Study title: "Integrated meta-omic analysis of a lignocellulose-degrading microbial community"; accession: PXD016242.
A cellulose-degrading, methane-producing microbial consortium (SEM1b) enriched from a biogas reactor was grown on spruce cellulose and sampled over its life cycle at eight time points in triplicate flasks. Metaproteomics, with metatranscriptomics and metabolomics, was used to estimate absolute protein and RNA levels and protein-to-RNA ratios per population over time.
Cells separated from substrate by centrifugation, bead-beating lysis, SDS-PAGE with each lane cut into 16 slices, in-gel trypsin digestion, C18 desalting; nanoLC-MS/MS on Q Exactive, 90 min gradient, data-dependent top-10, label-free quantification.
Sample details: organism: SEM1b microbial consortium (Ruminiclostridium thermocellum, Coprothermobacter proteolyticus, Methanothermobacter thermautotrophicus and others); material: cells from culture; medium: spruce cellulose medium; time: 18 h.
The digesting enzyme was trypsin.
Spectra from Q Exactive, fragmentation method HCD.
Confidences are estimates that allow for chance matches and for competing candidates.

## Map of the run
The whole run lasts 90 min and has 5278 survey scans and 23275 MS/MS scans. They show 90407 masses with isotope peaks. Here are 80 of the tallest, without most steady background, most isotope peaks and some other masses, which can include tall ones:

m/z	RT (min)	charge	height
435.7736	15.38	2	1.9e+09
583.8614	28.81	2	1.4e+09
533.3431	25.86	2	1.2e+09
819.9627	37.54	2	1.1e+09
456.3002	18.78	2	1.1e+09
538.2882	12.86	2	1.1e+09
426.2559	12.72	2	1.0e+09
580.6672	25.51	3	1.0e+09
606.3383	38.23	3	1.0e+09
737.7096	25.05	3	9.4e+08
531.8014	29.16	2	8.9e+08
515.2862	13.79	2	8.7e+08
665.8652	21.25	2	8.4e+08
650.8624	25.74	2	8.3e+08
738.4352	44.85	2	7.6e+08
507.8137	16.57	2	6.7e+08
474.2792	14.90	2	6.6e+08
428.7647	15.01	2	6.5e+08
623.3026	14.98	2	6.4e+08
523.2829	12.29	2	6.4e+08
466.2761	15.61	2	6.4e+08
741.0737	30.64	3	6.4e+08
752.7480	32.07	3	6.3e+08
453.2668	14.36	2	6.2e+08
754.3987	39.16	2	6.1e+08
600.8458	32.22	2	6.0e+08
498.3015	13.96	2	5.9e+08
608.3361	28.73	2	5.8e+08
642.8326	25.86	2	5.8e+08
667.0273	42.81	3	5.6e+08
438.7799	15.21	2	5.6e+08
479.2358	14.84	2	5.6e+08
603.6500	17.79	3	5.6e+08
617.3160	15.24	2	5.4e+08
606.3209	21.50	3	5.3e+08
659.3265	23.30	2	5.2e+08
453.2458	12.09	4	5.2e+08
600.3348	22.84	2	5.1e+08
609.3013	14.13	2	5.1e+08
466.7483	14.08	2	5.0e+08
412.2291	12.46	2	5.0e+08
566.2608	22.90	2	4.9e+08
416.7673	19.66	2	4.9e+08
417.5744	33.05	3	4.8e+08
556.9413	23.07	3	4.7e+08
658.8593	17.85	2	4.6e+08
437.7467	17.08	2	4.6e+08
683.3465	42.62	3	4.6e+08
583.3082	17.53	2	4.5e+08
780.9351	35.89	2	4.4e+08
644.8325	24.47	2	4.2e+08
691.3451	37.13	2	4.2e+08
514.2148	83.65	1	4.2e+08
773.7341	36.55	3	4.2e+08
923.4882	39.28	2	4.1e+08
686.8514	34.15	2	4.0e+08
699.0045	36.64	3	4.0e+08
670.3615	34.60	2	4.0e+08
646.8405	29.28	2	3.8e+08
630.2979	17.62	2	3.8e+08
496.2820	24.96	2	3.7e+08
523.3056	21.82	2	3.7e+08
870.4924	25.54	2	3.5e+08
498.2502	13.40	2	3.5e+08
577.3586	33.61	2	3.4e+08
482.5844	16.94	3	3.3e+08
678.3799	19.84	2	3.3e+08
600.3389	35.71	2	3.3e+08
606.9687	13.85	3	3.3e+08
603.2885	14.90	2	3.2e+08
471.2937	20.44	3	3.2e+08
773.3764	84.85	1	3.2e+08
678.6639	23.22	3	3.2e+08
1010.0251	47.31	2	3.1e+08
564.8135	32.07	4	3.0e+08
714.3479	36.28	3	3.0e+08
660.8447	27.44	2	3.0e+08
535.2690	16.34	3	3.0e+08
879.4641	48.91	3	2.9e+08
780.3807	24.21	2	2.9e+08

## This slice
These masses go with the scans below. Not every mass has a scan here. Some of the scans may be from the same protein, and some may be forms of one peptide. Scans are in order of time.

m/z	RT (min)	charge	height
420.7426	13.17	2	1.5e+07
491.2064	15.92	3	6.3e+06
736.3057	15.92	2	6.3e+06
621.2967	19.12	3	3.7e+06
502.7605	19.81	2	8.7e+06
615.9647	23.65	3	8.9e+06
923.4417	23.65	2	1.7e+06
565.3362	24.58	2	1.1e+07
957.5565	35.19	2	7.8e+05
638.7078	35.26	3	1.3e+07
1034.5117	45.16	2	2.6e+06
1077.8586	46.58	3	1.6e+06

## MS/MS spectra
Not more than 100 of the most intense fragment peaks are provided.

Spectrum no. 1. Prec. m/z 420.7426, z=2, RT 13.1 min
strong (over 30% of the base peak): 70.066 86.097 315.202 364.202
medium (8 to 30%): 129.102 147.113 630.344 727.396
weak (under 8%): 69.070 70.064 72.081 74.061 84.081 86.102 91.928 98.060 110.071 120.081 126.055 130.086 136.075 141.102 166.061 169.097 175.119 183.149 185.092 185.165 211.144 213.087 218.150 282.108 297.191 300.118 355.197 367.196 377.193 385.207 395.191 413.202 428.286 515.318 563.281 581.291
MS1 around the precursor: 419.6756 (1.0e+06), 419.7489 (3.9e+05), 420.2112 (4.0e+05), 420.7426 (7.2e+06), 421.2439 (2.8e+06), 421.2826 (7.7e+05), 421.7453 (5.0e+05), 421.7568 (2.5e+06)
Peptide call: IPDSLPAK
P(correct): 0.90
Not ruled out: none
Explained peaks: y1 +K 147.113, y2 +A 218.150, y3 +P 315.202, y4 +L 428.286, y5 +S 515.318, y6 +D 630.344, y7 +P 727.396, y7++ 364.202, b2 +IP 211.144, b4 +DS 413.202, y1-H2O 129.102, y1-NH3 130.086, y3-H2O 297.191, y7-H2O++ 355.197, b4-H2O 395.191, a2 183.149, a4 385.207, internal-PA-CO 141.102, internal-PA 169.097, internal-PD-CO 185.092, internal-PD 213.087, internal-PDS-H2O 282.108, internal-PDS 300.118, internal-PDSLPA 581.291, imm P 70.066, imm K-NH3 84.081, imm L/I 86.097

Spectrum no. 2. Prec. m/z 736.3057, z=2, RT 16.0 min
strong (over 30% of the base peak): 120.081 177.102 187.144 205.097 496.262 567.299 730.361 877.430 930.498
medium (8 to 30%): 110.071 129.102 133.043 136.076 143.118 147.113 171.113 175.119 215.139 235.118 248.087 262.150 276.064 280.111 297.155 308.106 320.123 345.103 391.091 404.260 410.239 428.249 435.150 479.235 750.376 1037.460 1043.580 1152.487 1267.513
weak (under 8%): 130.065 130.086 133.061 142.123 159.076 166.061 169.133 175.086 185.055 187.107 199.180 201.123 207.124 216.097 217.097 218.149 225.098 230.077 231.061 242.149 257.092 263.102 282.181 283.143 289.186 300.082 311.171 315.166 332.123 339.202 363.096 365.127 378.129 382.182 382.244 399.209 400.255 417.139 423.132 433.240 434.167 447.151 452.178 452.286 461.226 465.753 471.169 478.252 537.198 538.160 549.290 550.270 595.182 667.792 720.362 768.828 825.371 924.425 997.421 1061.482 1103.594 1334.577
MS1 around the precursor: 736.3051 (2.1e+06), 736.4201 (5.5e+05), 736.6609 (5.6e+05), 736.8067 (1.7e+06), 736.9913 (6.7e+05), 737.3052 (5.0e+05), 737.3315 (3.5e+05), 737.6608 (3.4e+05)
Peptide call: GFDDC(cam)FYAPHSR
P(correct): 0.99
Not ruled out: none
Explained peaks: y1 +R 175.119, y2 +S 262.150, y3 +H 399.209, y4 +P 496.262, y5 +A 567.299, y6 +Y 730.361, y7 +F 877.430, y8 +C(cam) 1037.460, y9 +D 1152.487, y10 +D 1267.513, b2 +GF 205.097, b3 +D 320.123, b4 +D 435.150, b5 +C(cam) 595.182, y3-NH3 382.182, y4-H2O 478.252, y4-NH3 479.235, y5-H2O 549.290, y5-NH3 550.270, b4-H2O 417.139, a2 177.102, internal-PH-CO 207.124, internal-HS 225.098, internal-DD 231.061, internal-PH 235.118, internal-FD 263.102, internal-DC(cam) 276.064, internal-C(cam)F-CO 280.111, internal-C(cam)F 308.106, internal-FDD 378.129, internal-DDC(cam) 391.091, internal-DC(cam)F 423.132, internal-C(cam)FY 471.169, internal-FDDC(cam) 538.160, imm H 110.071, imm F 120.081, imm C(cam) 133.043, imm Y 136.076

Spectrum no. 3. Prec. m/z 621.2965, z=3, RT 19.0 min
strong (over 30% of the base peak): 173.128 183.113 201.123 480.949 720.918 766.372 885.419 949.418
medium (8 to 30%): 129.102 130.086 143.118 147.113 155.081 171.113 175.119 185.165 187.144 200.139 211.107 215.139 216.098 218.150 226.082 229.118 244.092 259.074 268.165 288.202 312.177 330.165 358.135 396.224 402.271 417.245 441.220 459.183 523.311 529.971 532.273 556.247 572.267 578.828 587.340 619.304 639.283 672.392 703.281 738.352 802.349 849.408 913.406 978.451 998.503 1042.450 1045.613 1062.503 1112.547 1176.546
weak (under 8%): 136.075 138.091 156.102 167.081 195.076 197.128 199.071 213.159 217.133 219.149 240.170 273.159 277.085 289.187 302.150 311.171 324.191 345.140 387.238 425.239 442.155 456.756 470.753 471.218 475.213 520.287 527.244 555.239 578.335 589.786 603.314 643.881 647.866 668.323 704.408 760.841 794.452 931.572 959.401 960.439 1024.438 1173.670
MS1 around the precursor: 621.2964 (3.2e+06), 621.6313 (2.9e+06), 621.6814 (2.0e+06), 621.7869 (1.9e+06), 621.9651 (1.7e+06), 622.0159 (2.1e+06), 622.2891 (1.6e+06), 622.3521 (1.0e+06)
Peptide call: EVLTNENIFVM(ox)DEHR
P(correct): 0.99
Not ruled out: none
Explained peaks: y1 +R 175.119, y2 +H 312.177, y3 +E 441.220, y4 +D 556.247, y5 +M(ox) 703.281, y6 +V 802.349, y7 +F 949.418, y7++ 475.213, y8 +I 1062.503, y9 +N 1176.546, y12++ +TNE 760.841, b2 +EV 229.118, y5-CH4SO 639.283, y6-CH4SO 738.352, y7-CH4SO 885.419, y8-CH4SO 998.503, y9-CH4SO 1112.547, b2-H2O 211.107, b3-H2O 324.191, b4-H2O 425.239, b6-H2O 668.323, a2 201.123, internal-TNE 345.140, internal-NEN 358.135, internal-TNEN 459.183, internal-NENI 471.218

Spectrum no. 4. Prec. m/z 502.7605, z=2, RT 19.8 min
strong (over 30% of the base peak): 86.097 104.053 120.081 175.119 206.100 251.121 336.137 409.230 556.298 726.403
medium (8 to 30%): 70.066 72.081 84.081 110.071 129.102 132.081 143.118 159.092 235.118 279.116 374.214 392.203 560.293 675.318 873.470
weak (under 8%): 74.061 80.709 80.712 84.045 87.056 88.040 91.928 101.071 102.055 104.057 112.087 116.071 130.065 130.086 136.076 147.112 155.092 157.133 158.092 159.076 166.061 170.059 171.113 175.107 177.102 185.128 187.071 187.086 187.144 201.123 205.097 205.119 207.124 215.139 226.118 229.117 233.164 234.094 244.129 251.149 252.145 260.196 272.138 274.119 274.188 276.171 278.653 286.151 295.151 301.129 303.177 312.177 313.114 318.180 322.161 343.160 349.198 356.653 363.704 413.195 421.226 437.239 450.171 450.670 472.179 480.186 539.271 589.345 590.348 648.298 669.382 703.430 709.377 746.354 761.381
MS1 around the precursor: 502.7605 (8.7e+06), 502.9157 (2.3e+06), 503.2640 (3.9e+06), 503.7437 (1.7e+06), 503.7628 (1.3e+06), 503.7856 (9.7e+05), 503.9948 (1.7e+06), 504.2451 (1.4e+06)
Peptide call: MFGIFPHR
P(correct): 0.99
Not ruled out: none
Explained peaks: y1 +R 175.119, y2 +H 312.177, y3 +P 409.230, y4 +F 556.298, y4++ 278.653, y5 +I 669.382, y6 +G 726.403, y6++ 363.704, y7 +F 873.470, y7++ 437.239, b2 +MF 279.116, b3 +G 336.137, y1-NH3 158.092, y2-NH3 295.151, y3-NH3 392.203, y4-NH3 539.271, y6-NH3 709.377, a2 251.121, internal-GI-CO 143.118, internal-GI 171.113, internal-FG-CO 177.102, internal-FG 205.097, internal-PH-CO 207.124, internal-PH 235.118, internal-FGI 318.180, imm P 70.066, imm L/I 86.097, imm M 104.053, imm H 110.071, imm R-NH3 112.087, imm F 120.081

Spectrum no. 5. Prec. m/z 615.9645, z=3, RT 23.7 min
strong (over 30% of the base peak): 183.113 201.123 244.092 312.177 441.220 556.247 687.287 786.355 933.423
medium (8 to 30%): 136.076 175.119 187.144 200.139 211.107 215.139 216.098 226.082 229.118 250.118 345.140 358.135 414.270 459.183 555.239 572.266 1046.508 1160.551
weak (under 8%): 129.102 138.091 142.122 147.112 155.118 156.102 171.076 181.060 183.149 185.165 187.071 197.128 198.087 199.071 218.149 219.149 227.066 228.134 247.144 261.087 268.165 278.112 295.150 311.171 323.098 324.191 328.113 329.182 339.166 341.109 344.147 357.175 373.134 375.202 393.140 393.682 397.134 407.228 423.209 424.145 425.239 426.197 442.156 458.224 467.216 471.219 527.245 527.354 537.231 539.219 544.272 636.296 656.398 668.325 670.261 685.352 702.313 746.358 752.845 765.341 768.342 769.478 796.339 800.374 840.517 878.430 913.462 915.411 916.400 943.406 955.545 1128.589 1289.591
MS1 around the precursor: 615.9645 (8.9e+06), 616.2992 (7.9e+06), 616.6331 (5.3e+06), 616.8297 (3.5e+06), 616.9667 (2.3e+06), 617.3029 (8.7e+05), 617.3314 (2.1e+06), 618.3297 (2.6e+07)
Relative to scan 3, this peptide measures about 16.00 Da lighter. Shared peaks include that scan's b2, y1, y2, y3 and y4. Shifted by that mass, divided by the ion's charge: that scan's y5 to 687.287, y6 to 786.355, y7 to 933.423, y7++ to 467.216, y8 to 1046.508.
Peptide call: EVLTNENIFVMDEHR
P(correct): 0.99
Not ruled out: none
Explained peaks: y1 +R 175.119, y2 +H 312.177, y3 +E 441.220, y4 +D 556.247, y5 +M 687.287, y5++ 344.147, y6 +V 786.355, y6++ 393.682, y7 +F 933.423, y7++ 467.216, y8 +I 1046.508, y9 +N 1160.551, y10 +E 1289.591, y12++ +TN 752.845, b2 +EV 229.118, b7 800.374, b8 +I 913.462, y2-NH3 295.150, y3-H2O 423.209, y4-NH3 539.219, y5-NH3 670.261, y6-H2O 768.342, y7-H2O 915.411, y7-NH3 916.400, y9-NH3++ 572.266, y10-H2O++ 636.296, b2-H2O 211.107, b3-H2O 324.191, b4-H2O 425.239, b6-H2O 668.325, a2 201.123, internal-LT-CO 187.144, internal-LT-H2O 197.128, internal-TN-H2O 198.087, internal-NI-CO 200.139, internal-LT 215.139, internal-TN 216.098, internal-FV-CO 219.149, internal-NE-H2O 226.082, internal-NI 228.134, internal-NE 244.092, internal-FV 247.144, internal-LTN-H2O 311.171, internal-LTN 329.182, internal-ENI-H2O 339.166, internal-TNE 345.140, internal-ENI 357.175, internal-NEN 358.135, internal-NIF 375.202, internal-LTNE 458.224, internal-TNEN 459.183, internal-NENI 471.219

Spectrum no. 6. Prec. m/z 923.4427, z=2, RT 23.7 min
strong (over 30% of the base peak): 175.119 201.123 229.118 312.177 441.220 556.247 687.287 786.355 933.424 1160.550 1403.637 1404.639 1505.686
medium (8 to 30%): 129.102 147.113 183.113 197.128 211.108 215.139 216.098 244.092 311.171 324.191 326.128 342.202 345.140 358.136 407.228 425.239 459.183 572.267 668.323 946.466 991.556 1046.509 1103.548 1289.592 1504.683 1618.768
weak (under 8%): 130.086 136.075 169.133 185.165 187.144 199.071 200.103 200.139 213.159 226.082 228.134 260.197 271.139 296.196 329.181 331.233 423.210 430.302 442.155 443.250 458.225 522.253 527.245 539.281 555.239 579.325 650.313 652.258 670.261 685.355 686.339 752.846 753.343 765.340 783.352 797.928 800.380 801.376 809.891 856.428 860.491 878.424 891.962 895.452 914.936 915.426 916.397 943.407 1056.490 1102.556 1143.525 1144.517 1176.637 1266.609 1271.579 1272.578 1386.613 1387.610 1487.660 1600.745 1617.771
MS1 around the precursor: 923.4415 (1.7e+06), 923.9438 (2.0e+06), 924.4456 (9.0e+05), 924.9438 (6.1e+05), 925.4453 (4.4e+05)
The same neutral mass as scan 5, at another charge and at about the same time. The peaks in common include that scan's y4, y5, y6, y7, y8, y9, y10 and y12++.
Peptide call: EVLTNENIFVMDEHR
P(correct): 0.99
Not ruled out: none
Explained peaks: y1 +R 175.119, y2 +H 312.177, y3 +E 441.220, y4 +D 556.247, y5 +M 687.287, y6 +V 786.355, y7 +F 933.424, y8 +I 1046.509, y9 +N 1160.550, y10 +E 1289.592, y11 +N 1403.637, y12 +T 1504.683, y12++ 752.846, y13 +L 1617.771, b2 +EV 229.118, b3 +L 342.202, b4 +T 443.250, b6 +NE 686.339, b7 +N 800.380, y3-H2O 423.210, y5-NH3 670.261, y7-NH3 916.397, y9-NH3 1143.525, y9-NH3++ 572.267, y10-H2O 1271.579, y11-NH3 1386.613, y12-NH3 1487.660, y13-NH3 1600.745, b2-H2O 211.108, b3-H2O 324.191, b4-H2O 425.239, b5-H2O 539.281, b6-H2O 668.323, b7-NH3 783.352, b8-H2O 895.452, a2 201.123, parent-NH3++ 914.936, internal-VL-CO 185.165, internal-LT-CO 187.144, internal-LT-H2O 197.128, internal-NI-CO 200.139, internal-VL 213.159, internal-LT 215.139, internal-TN 216.098, internal-NE-H2O 226.082, internal-NI 228.134, internal-NE 244.092, internal-LTN-H2O 311.171, internal-LTN 329.181, internal-TNE 345.140, internal-NEN 358.136, internal-LTNE 458.225, internal-TNEN 459.183, y12++ isotope 753.343, y10-H2O isotope 1272.578, y11-NH3 isotope 1387.610, y11 isotope 1404.639, y12 isotope 1505.686, y13 isotope 1618.768

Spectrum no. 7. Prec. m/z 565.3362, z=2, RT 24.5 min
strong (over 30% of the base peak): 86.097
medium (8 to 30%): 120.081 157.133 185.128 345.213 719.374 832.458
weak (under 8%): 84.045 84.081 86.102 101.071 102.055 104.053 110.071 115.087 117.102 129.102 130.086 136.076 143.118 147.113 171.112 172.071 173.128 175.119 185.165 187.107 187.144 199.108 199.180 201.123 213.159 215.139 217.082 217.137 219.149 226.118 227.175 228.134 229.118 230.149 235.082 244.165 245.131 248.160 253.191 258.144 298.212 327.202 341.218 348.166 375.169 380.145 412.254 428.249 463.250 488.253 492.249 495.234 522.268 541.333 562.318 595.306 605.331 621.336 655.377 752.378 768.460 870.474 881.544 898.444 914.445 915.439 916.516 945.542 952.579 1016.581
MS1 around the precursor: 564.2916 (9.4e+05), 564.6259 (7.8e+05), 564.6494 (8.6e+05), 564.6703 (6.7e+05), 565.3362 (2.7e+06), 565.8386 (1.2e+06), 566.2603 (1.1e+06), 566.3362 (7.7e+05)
Peptide call: IAILNLM(ox)PTK
P(correct): 0.99
Not ruled out: none
Explained peaks: y1 +K 147.113, y2 +T 248.160, y3 +P 345.213, y4 +M(ox) 492.249, y5 +L 605.331, y6 +N 719.374, y7 +L 832.458, y8 +I 945.542, y9 +A 1016.581, b2 +IA 185.128, b3 +I 298.212, y1-H2O 129.102, y1-NH3 130.086, y2-H2O 230.149, y3-H2O 327.202, y4-CH4SO 428.249, y5-CH4SO 541.333, y6-CH4SO 655.377, y7-CH4SO 768.460, y8-CH4SO 881.544, y9-CH4SO 952.579, a2 157.133, internal-PT-CO 171.112, internal-PT 199.108, internal-IL-CO 199.180, internal-IL 227.175, internal-LN 228.134, internal-ILN 341.218, internal-NLM(ox) 375.169, internal-AILN 412.254, internal-LNLM(ox) 488.253, imm K-NH3 84.081, imm L/I 86.097, imm M 104.053
Another precursor seems to contribute: TDYMVAFER (2+), giving y1 175.119, b2 217.082, b3 380.145, y4 522.268, y5 621.336, y6 752.378, y7 915.439

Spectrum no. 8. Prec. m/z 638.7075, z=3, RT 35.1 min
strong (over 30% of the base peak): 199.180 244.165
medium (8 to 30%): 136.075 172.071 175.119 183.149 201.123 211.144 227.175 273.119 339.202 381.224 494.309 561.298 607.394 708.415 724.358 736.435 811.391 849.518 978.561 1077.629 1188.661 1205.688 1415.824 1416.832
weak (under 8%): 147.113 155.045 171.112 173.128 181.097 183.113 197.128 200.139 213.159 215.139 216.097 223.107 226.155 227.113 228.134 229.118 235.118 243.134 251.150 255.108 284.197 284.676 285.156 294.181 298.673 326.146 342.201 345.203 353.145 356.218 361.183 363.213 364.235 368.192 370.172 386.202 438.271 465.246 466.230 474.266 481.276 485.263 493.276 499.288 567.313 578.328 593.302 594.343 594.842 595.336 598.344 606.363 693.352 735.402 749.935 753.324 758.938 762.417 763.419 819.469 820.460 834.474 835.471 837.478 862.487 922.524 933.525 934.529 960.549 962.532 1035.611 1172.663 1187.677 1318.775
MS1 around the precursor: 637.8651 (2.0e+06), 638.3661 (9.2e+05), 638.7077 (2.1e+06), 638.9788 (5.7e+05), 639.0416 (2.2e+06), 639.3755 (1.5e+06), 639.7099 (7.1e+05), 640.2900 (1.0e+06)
Peptide call: LIGNTPIQVEIELLHPK
P(correct): 0.99
Not ruled out: none
Explained peaks: y1 +K 147.113, y2 +P 244.165, y3 +H 381.224, y4 +L 494.309, y5 +L 607.394, y6 +E 736.435, y7 +I 849.518, y8 +E 978.561, y9 +V 1077.629, y10 +Q 1205.688, y11 +I 1318.775, y12 +P 1415.824, y12++ 708.415, y13++ +T 758.938, b2 +LI 227.175, b3 +G 284.197, b5 +NT 499.288, b8 +PIQ 837.478, y2-H2O 226.155, y3-H2O 363.213, y8-H2O 960.549, y10-H2O 1187.677, y10-NH3 1188.661, y10-H2O++ 594.343, y13-H2O++ 749.935, y15-H2O++ 835.471, b5-H2O 481.276, b6-H2O 578.328, b8-H2O 819.469, b8-NH3 820.460, a2 199.180, internal-IG 171.112, internal-GN 172.071, internal-PI-CO 183.149, internal-QV-CO 200.139, internal-VE-CO 201.123, internal-PI 211.144, internal-EI-CO 215.139, internal-NT 216.097, internal-QV 228.134, internal-VE 229.118, internal-HP 235.118, internal-EI 243.134, internal-LH 251.150, internal-GNT-H2O 255.108, internal-GNT 273.119, internal-IGN 285.156, internal-PIQ 339.202, internal-VEI 342.201, internal-IEL 356.218, internal-LLH 364.235, internal-GNTP 370.172, internal-IGNT 386.202, internal-PIQV 438.271, internal-EIEL 485.263, internal-ELLH 493.276, internal-PIQVE 567.313, y12 isotope 1416.832

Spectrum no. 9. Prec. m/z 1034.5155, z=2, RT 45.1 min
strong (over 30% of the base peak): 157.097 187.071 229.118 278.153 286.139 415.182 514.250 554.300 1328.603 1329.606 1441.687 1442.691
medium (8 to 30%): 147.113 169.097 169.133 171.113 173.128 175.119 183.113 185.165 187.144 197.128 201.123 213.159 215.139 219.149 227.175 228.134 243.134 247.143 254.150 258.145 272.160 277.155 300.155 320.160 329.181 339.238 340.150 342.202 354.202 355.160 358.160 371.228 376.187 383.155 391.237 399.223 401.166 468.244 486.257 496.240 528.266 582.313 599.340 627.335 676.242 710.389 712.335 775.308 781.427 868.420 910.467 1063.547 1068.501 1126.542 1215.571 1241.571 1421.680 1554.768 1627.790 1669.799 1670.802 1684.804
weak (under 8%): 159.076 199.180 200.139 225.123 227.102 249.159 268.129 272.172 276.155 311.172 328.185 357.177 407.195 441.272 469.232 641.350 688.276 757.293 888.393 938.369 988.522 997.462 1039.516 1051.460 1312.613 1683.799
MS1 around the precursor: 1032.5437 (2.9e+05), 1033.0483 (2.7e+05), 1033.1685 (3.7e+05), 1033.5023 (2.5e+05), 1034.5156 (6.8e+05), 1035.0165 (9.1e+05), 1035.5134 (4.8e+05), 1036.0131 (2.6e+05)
Peptide call: VGEIDILSDSEEAGVYIMK
P(correct): 0.99
Not ruled out: none
Explained peaks: y1 +K 147.113, y2 +M 278.153, y3 +I 391.237, y4 +Y 554.300, y6 +GV 710.389, y7 +A 781.427, y8 +E 910.467, y9 +E 1039.516, y10 +S 1126.542, y11 +D 1241.571, y12 +S 1328.603, y13 +L 1441.687, y14 +I 1554.768, y15 +D 1669.799, b2 +VG 157.097, b3 +E 286.139, b4 +I 399.223, b5 +D 514.250, b6 +I 627.335, y13-H2O++ 712.335, b3-H2O 268.129, b5-H2O 496.240, a3 258.145, a4 371.228, a5 486.257, a6 599.340, internal-AGV 228.134, internal-GEI 300.155, internal-GVY 320.160, internal-EID-H2O 340.150, internal-IDI 342.202, internal-EAGV 357.177, internal-EID 358.160, internal-GEID 415.182, y12 isotope 1329.606, y13 isotope 1442.691, y15 isotope 1670.802

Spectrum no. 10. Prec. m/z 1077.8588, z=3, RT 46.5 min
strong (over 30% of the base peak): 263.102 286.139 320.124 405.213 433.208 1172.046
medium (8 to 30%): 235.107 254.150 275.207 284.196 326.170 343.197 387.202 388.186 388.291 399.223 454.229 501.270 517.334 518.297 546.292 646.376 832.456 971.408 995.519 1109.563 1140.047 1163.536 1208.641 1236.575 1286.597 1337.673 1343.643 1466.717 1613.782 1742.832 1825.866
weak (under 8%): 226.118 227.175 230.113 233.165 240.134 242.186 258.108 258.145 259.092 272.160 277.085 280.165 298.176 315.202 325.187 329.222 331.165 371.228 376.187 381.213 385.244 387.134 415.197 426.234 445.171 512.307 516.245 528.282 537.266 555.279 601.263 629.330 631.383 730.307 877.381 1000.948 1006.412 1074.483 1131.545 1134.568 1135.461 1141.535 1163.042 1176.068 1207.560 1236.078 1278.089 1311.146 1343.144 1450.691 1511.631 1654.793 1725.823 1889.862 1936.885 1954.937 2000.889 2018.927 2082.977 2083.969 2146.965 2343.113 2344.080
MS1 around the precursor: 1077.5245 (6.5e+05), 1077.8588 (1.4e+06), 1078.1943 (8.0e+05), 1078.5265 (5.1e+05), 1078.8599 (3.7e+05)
Peptide call: FDGLIITGAPVEQM(ox)EFEEVNYWEELKK as its M+1 isotope
P(correct): 0.99
Not ruled out: none
Explained peaks: y2 +KK 275.207, y3 +L 388.291, y4 +E 517.334, y5 +E 646.376, y6 +W 832.456, y7 +Y 995.519, y8 +N 1109.563, y8++ 555.279, y9 +V 1208.641, y10 +E 1337.673, y11 +E 1466.717, y12 +F 1613.782, y13 +E 1742.832, y14 +M(ox) 1889.862, y16 +EQ 2146.965, y18++ +PV 1172.046, y19++ +A 1207.560, y20++ +G 1236.078, y21++ +T 1286.597, y22++ +I 1343.144, b2 +FD 263.102, b3 +G 320.124, b4 +L 433.208, b5 +I 546.292, y14-CH4SO 1825.866, y15-NH3 2000.889, y15-NH3++ 1000.948, y16-CH4SO 2082.977, y18-CH4SO++ 1140.047, y18-H2O++ 1163.042, y18-NH3++ 1163.536, y21-NH3++ 1278.089, y22-CH4SO++ 1311.146, b4-H2O 415.197, b5-H2O 528.282, a2 235.107, a4 405.213, a5 518.297, internal-GAP 226.118, internal-LI 227.175, internal-TGA 230.113, internal-LK 242.186, internal-ITG-H2O 254.150, internal-EQ 258.108, internal-EE 259.092, internal-ITG 272.160, internal-M(ox)E 277.085, internal-GLI 284.196, internal-DGL 286.139, internal-GAPV 325.187, internal-PVE 326.170, internal-ITGA 343.197, internal-ELK 371.228, internal-IITG 385.244, internal-DGLI 399.223, internal-WEE 445.171, internal-PVEQ 454.229, internal-PVEQM(ox) 601.263, internal-PVEQM(ox)E 730.307, y20++ isotope 1236.575, y22++ isotope 1343.643, y16-CH4SO isotope 2083.969

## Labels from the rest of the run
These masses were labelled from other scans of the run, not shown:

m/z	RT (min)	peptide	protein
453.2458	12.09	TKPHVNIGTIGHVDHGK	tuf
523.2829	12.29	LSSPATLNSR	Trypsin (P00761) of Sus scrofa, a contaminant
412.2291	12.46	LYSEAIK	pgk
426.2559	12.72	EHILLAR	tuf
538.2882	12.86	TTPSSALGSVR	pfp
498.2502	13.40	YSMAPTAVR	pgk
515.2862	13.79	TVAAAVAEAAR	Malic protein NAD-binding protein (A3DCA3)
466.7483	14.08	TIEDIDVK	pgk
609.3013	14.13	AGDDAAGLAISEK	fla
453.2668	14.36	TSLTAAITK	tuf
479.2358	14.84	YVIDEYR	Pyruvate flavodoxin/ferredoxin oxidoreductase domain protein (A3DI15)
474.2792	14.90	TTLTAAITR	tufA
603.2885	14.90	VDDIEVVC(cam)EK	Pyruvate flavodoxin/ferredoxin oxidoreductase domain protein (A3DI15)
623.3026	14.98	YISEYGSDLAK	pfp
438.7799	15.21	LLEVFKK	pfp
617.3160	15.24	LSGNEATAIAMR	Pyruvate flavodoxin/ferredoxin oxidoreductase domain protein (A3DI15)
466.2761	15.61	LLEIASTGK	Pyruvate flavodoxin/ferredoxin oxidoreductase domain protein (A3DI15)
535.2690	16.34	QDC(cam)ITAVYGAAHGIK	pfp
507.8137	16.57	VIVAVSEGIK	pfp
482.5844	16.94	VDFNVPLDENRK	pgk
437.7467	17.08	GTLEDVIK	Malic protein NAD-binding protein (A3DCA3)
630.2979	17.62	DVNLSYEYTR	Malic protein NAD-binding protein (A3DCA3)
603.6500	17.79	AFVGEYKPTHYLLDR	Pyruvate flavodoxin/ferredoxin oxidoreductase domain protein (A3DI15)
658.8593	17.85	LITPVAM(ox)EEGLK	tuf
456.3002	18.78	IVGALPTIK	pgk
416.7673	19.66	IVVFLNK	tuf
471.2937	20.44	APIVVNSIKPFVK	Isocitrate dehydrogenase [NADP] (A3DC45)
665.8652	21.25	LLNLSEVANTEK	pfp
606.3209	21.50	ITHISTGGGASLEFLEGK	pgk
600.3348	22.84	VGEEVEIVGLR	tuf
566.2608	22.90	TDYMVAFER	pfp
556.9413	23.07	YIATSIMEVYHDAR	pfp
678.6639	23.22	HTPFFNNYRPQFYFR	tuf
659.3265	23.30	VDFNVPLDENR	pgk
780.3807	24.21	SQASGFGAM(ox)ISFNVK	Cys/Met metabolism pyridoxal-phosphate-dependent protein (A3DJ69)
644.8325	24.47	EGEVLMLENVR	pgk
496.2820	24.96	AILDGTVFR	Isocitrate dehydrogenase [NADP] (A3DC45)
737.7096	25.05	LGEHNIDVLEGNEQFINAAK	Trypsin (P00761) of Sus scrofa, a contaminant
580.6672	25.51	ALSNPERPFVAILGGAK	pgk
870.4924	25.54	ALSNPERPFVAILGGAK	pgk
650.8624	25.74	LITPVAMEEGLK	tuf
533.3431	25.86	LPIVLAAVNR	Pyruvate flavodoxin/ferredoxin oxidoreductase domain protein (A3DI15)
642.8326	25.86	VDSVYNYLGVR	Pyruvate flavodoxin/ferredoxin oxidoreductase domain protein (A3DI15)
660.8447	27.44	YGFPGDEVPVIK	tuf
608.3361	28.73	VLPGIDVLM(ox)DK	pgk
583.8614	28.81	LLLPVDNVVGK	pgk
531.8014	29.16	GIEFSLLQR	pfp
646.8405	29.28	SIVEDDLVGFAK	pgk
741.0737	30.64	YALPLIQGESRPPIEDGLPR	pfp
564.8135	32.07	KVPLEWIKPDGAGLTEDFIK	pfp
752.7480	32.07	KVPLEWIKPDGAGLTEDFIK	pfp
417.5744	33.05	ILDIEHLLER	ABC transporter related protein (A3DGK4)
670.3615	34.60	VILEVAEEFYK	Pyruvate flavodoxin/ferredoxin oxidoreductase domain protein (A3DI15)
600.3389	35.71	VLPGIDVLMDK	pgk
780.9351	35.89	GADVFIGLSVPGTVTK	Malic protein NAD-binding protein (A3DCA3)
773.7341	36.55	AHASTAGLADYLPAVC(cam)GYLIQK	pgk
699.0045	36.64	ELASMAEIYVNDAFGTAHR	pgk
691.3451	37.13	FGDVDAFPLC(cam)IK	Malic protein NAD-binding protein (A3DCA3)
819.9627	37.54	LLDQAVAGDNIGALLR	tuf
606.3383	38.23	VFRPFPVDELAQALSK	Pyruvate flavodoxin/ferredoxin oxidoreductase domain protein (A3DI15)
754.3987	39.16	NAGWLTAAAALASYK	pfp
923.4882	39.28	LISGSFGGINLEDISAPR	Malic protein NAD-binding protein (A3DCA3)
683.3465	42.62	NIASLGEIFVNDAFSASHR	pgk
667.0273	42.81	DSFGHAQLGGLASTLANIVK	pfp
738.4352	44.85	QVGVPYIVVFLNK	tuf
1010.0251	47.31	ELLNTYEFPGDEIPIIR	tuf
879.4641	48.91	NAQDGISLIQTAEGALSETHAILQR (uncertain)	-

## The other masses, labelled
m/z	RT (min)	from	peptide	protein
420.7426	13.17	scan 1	IPDSLPAK	metAA
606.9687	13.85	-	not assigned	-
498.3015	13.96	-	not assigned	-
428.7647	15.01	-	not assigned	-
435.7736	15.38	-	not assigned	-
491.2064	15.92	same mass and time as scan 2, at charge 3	GFDDC(cam)FYAPHSR	metAA
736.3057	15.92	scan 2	GFDDC(cam)FYAPHSR	metAA
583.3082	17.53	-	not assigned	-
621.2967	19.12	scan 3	EVLTNENIFVM(ox)DEHR	metAA
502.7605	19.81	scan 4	MFGIFPHR	metAA
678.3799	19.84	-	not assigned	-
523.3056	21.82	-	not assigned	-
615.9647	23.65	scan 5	EVLTNENIFVMDEHR	metAA
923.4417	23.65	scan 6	EVLTNENIFVMDEHR	metAA
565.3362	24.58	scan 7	IAILNLM(ox)PTK	metAA
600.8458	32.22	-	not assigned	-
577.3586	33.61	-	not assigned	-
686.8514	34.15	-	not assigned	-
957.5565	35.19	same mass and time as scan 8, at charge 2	LIGNTPIQVEIELLHPK	metAA
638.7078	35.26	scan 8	LIGNTPIQVEIELLHPK	metAA
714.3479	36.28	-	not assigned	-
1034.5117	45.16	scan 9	VGEIDILSDSEEAGVYIMK	metAA
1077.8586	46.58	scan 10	FDGLIITGAPVEQM(ox)EFEEVNYWEELKK as its M+1 isotope	metAA
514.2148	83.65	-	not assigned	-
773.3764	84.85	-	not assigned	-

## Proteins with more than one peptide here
- Scans 1, 2, 3, 4, 5, 6, 7, 8, 9 and 10: 8 peptides of Homoserine O-acetyltransferase (metAA, A3DGI7, Acetivibrio thermocellus). These scans cover residues 5-27, 38-47, 57-73, 100-126, 164-171, 182-193 and 205-223 of its 305 residues.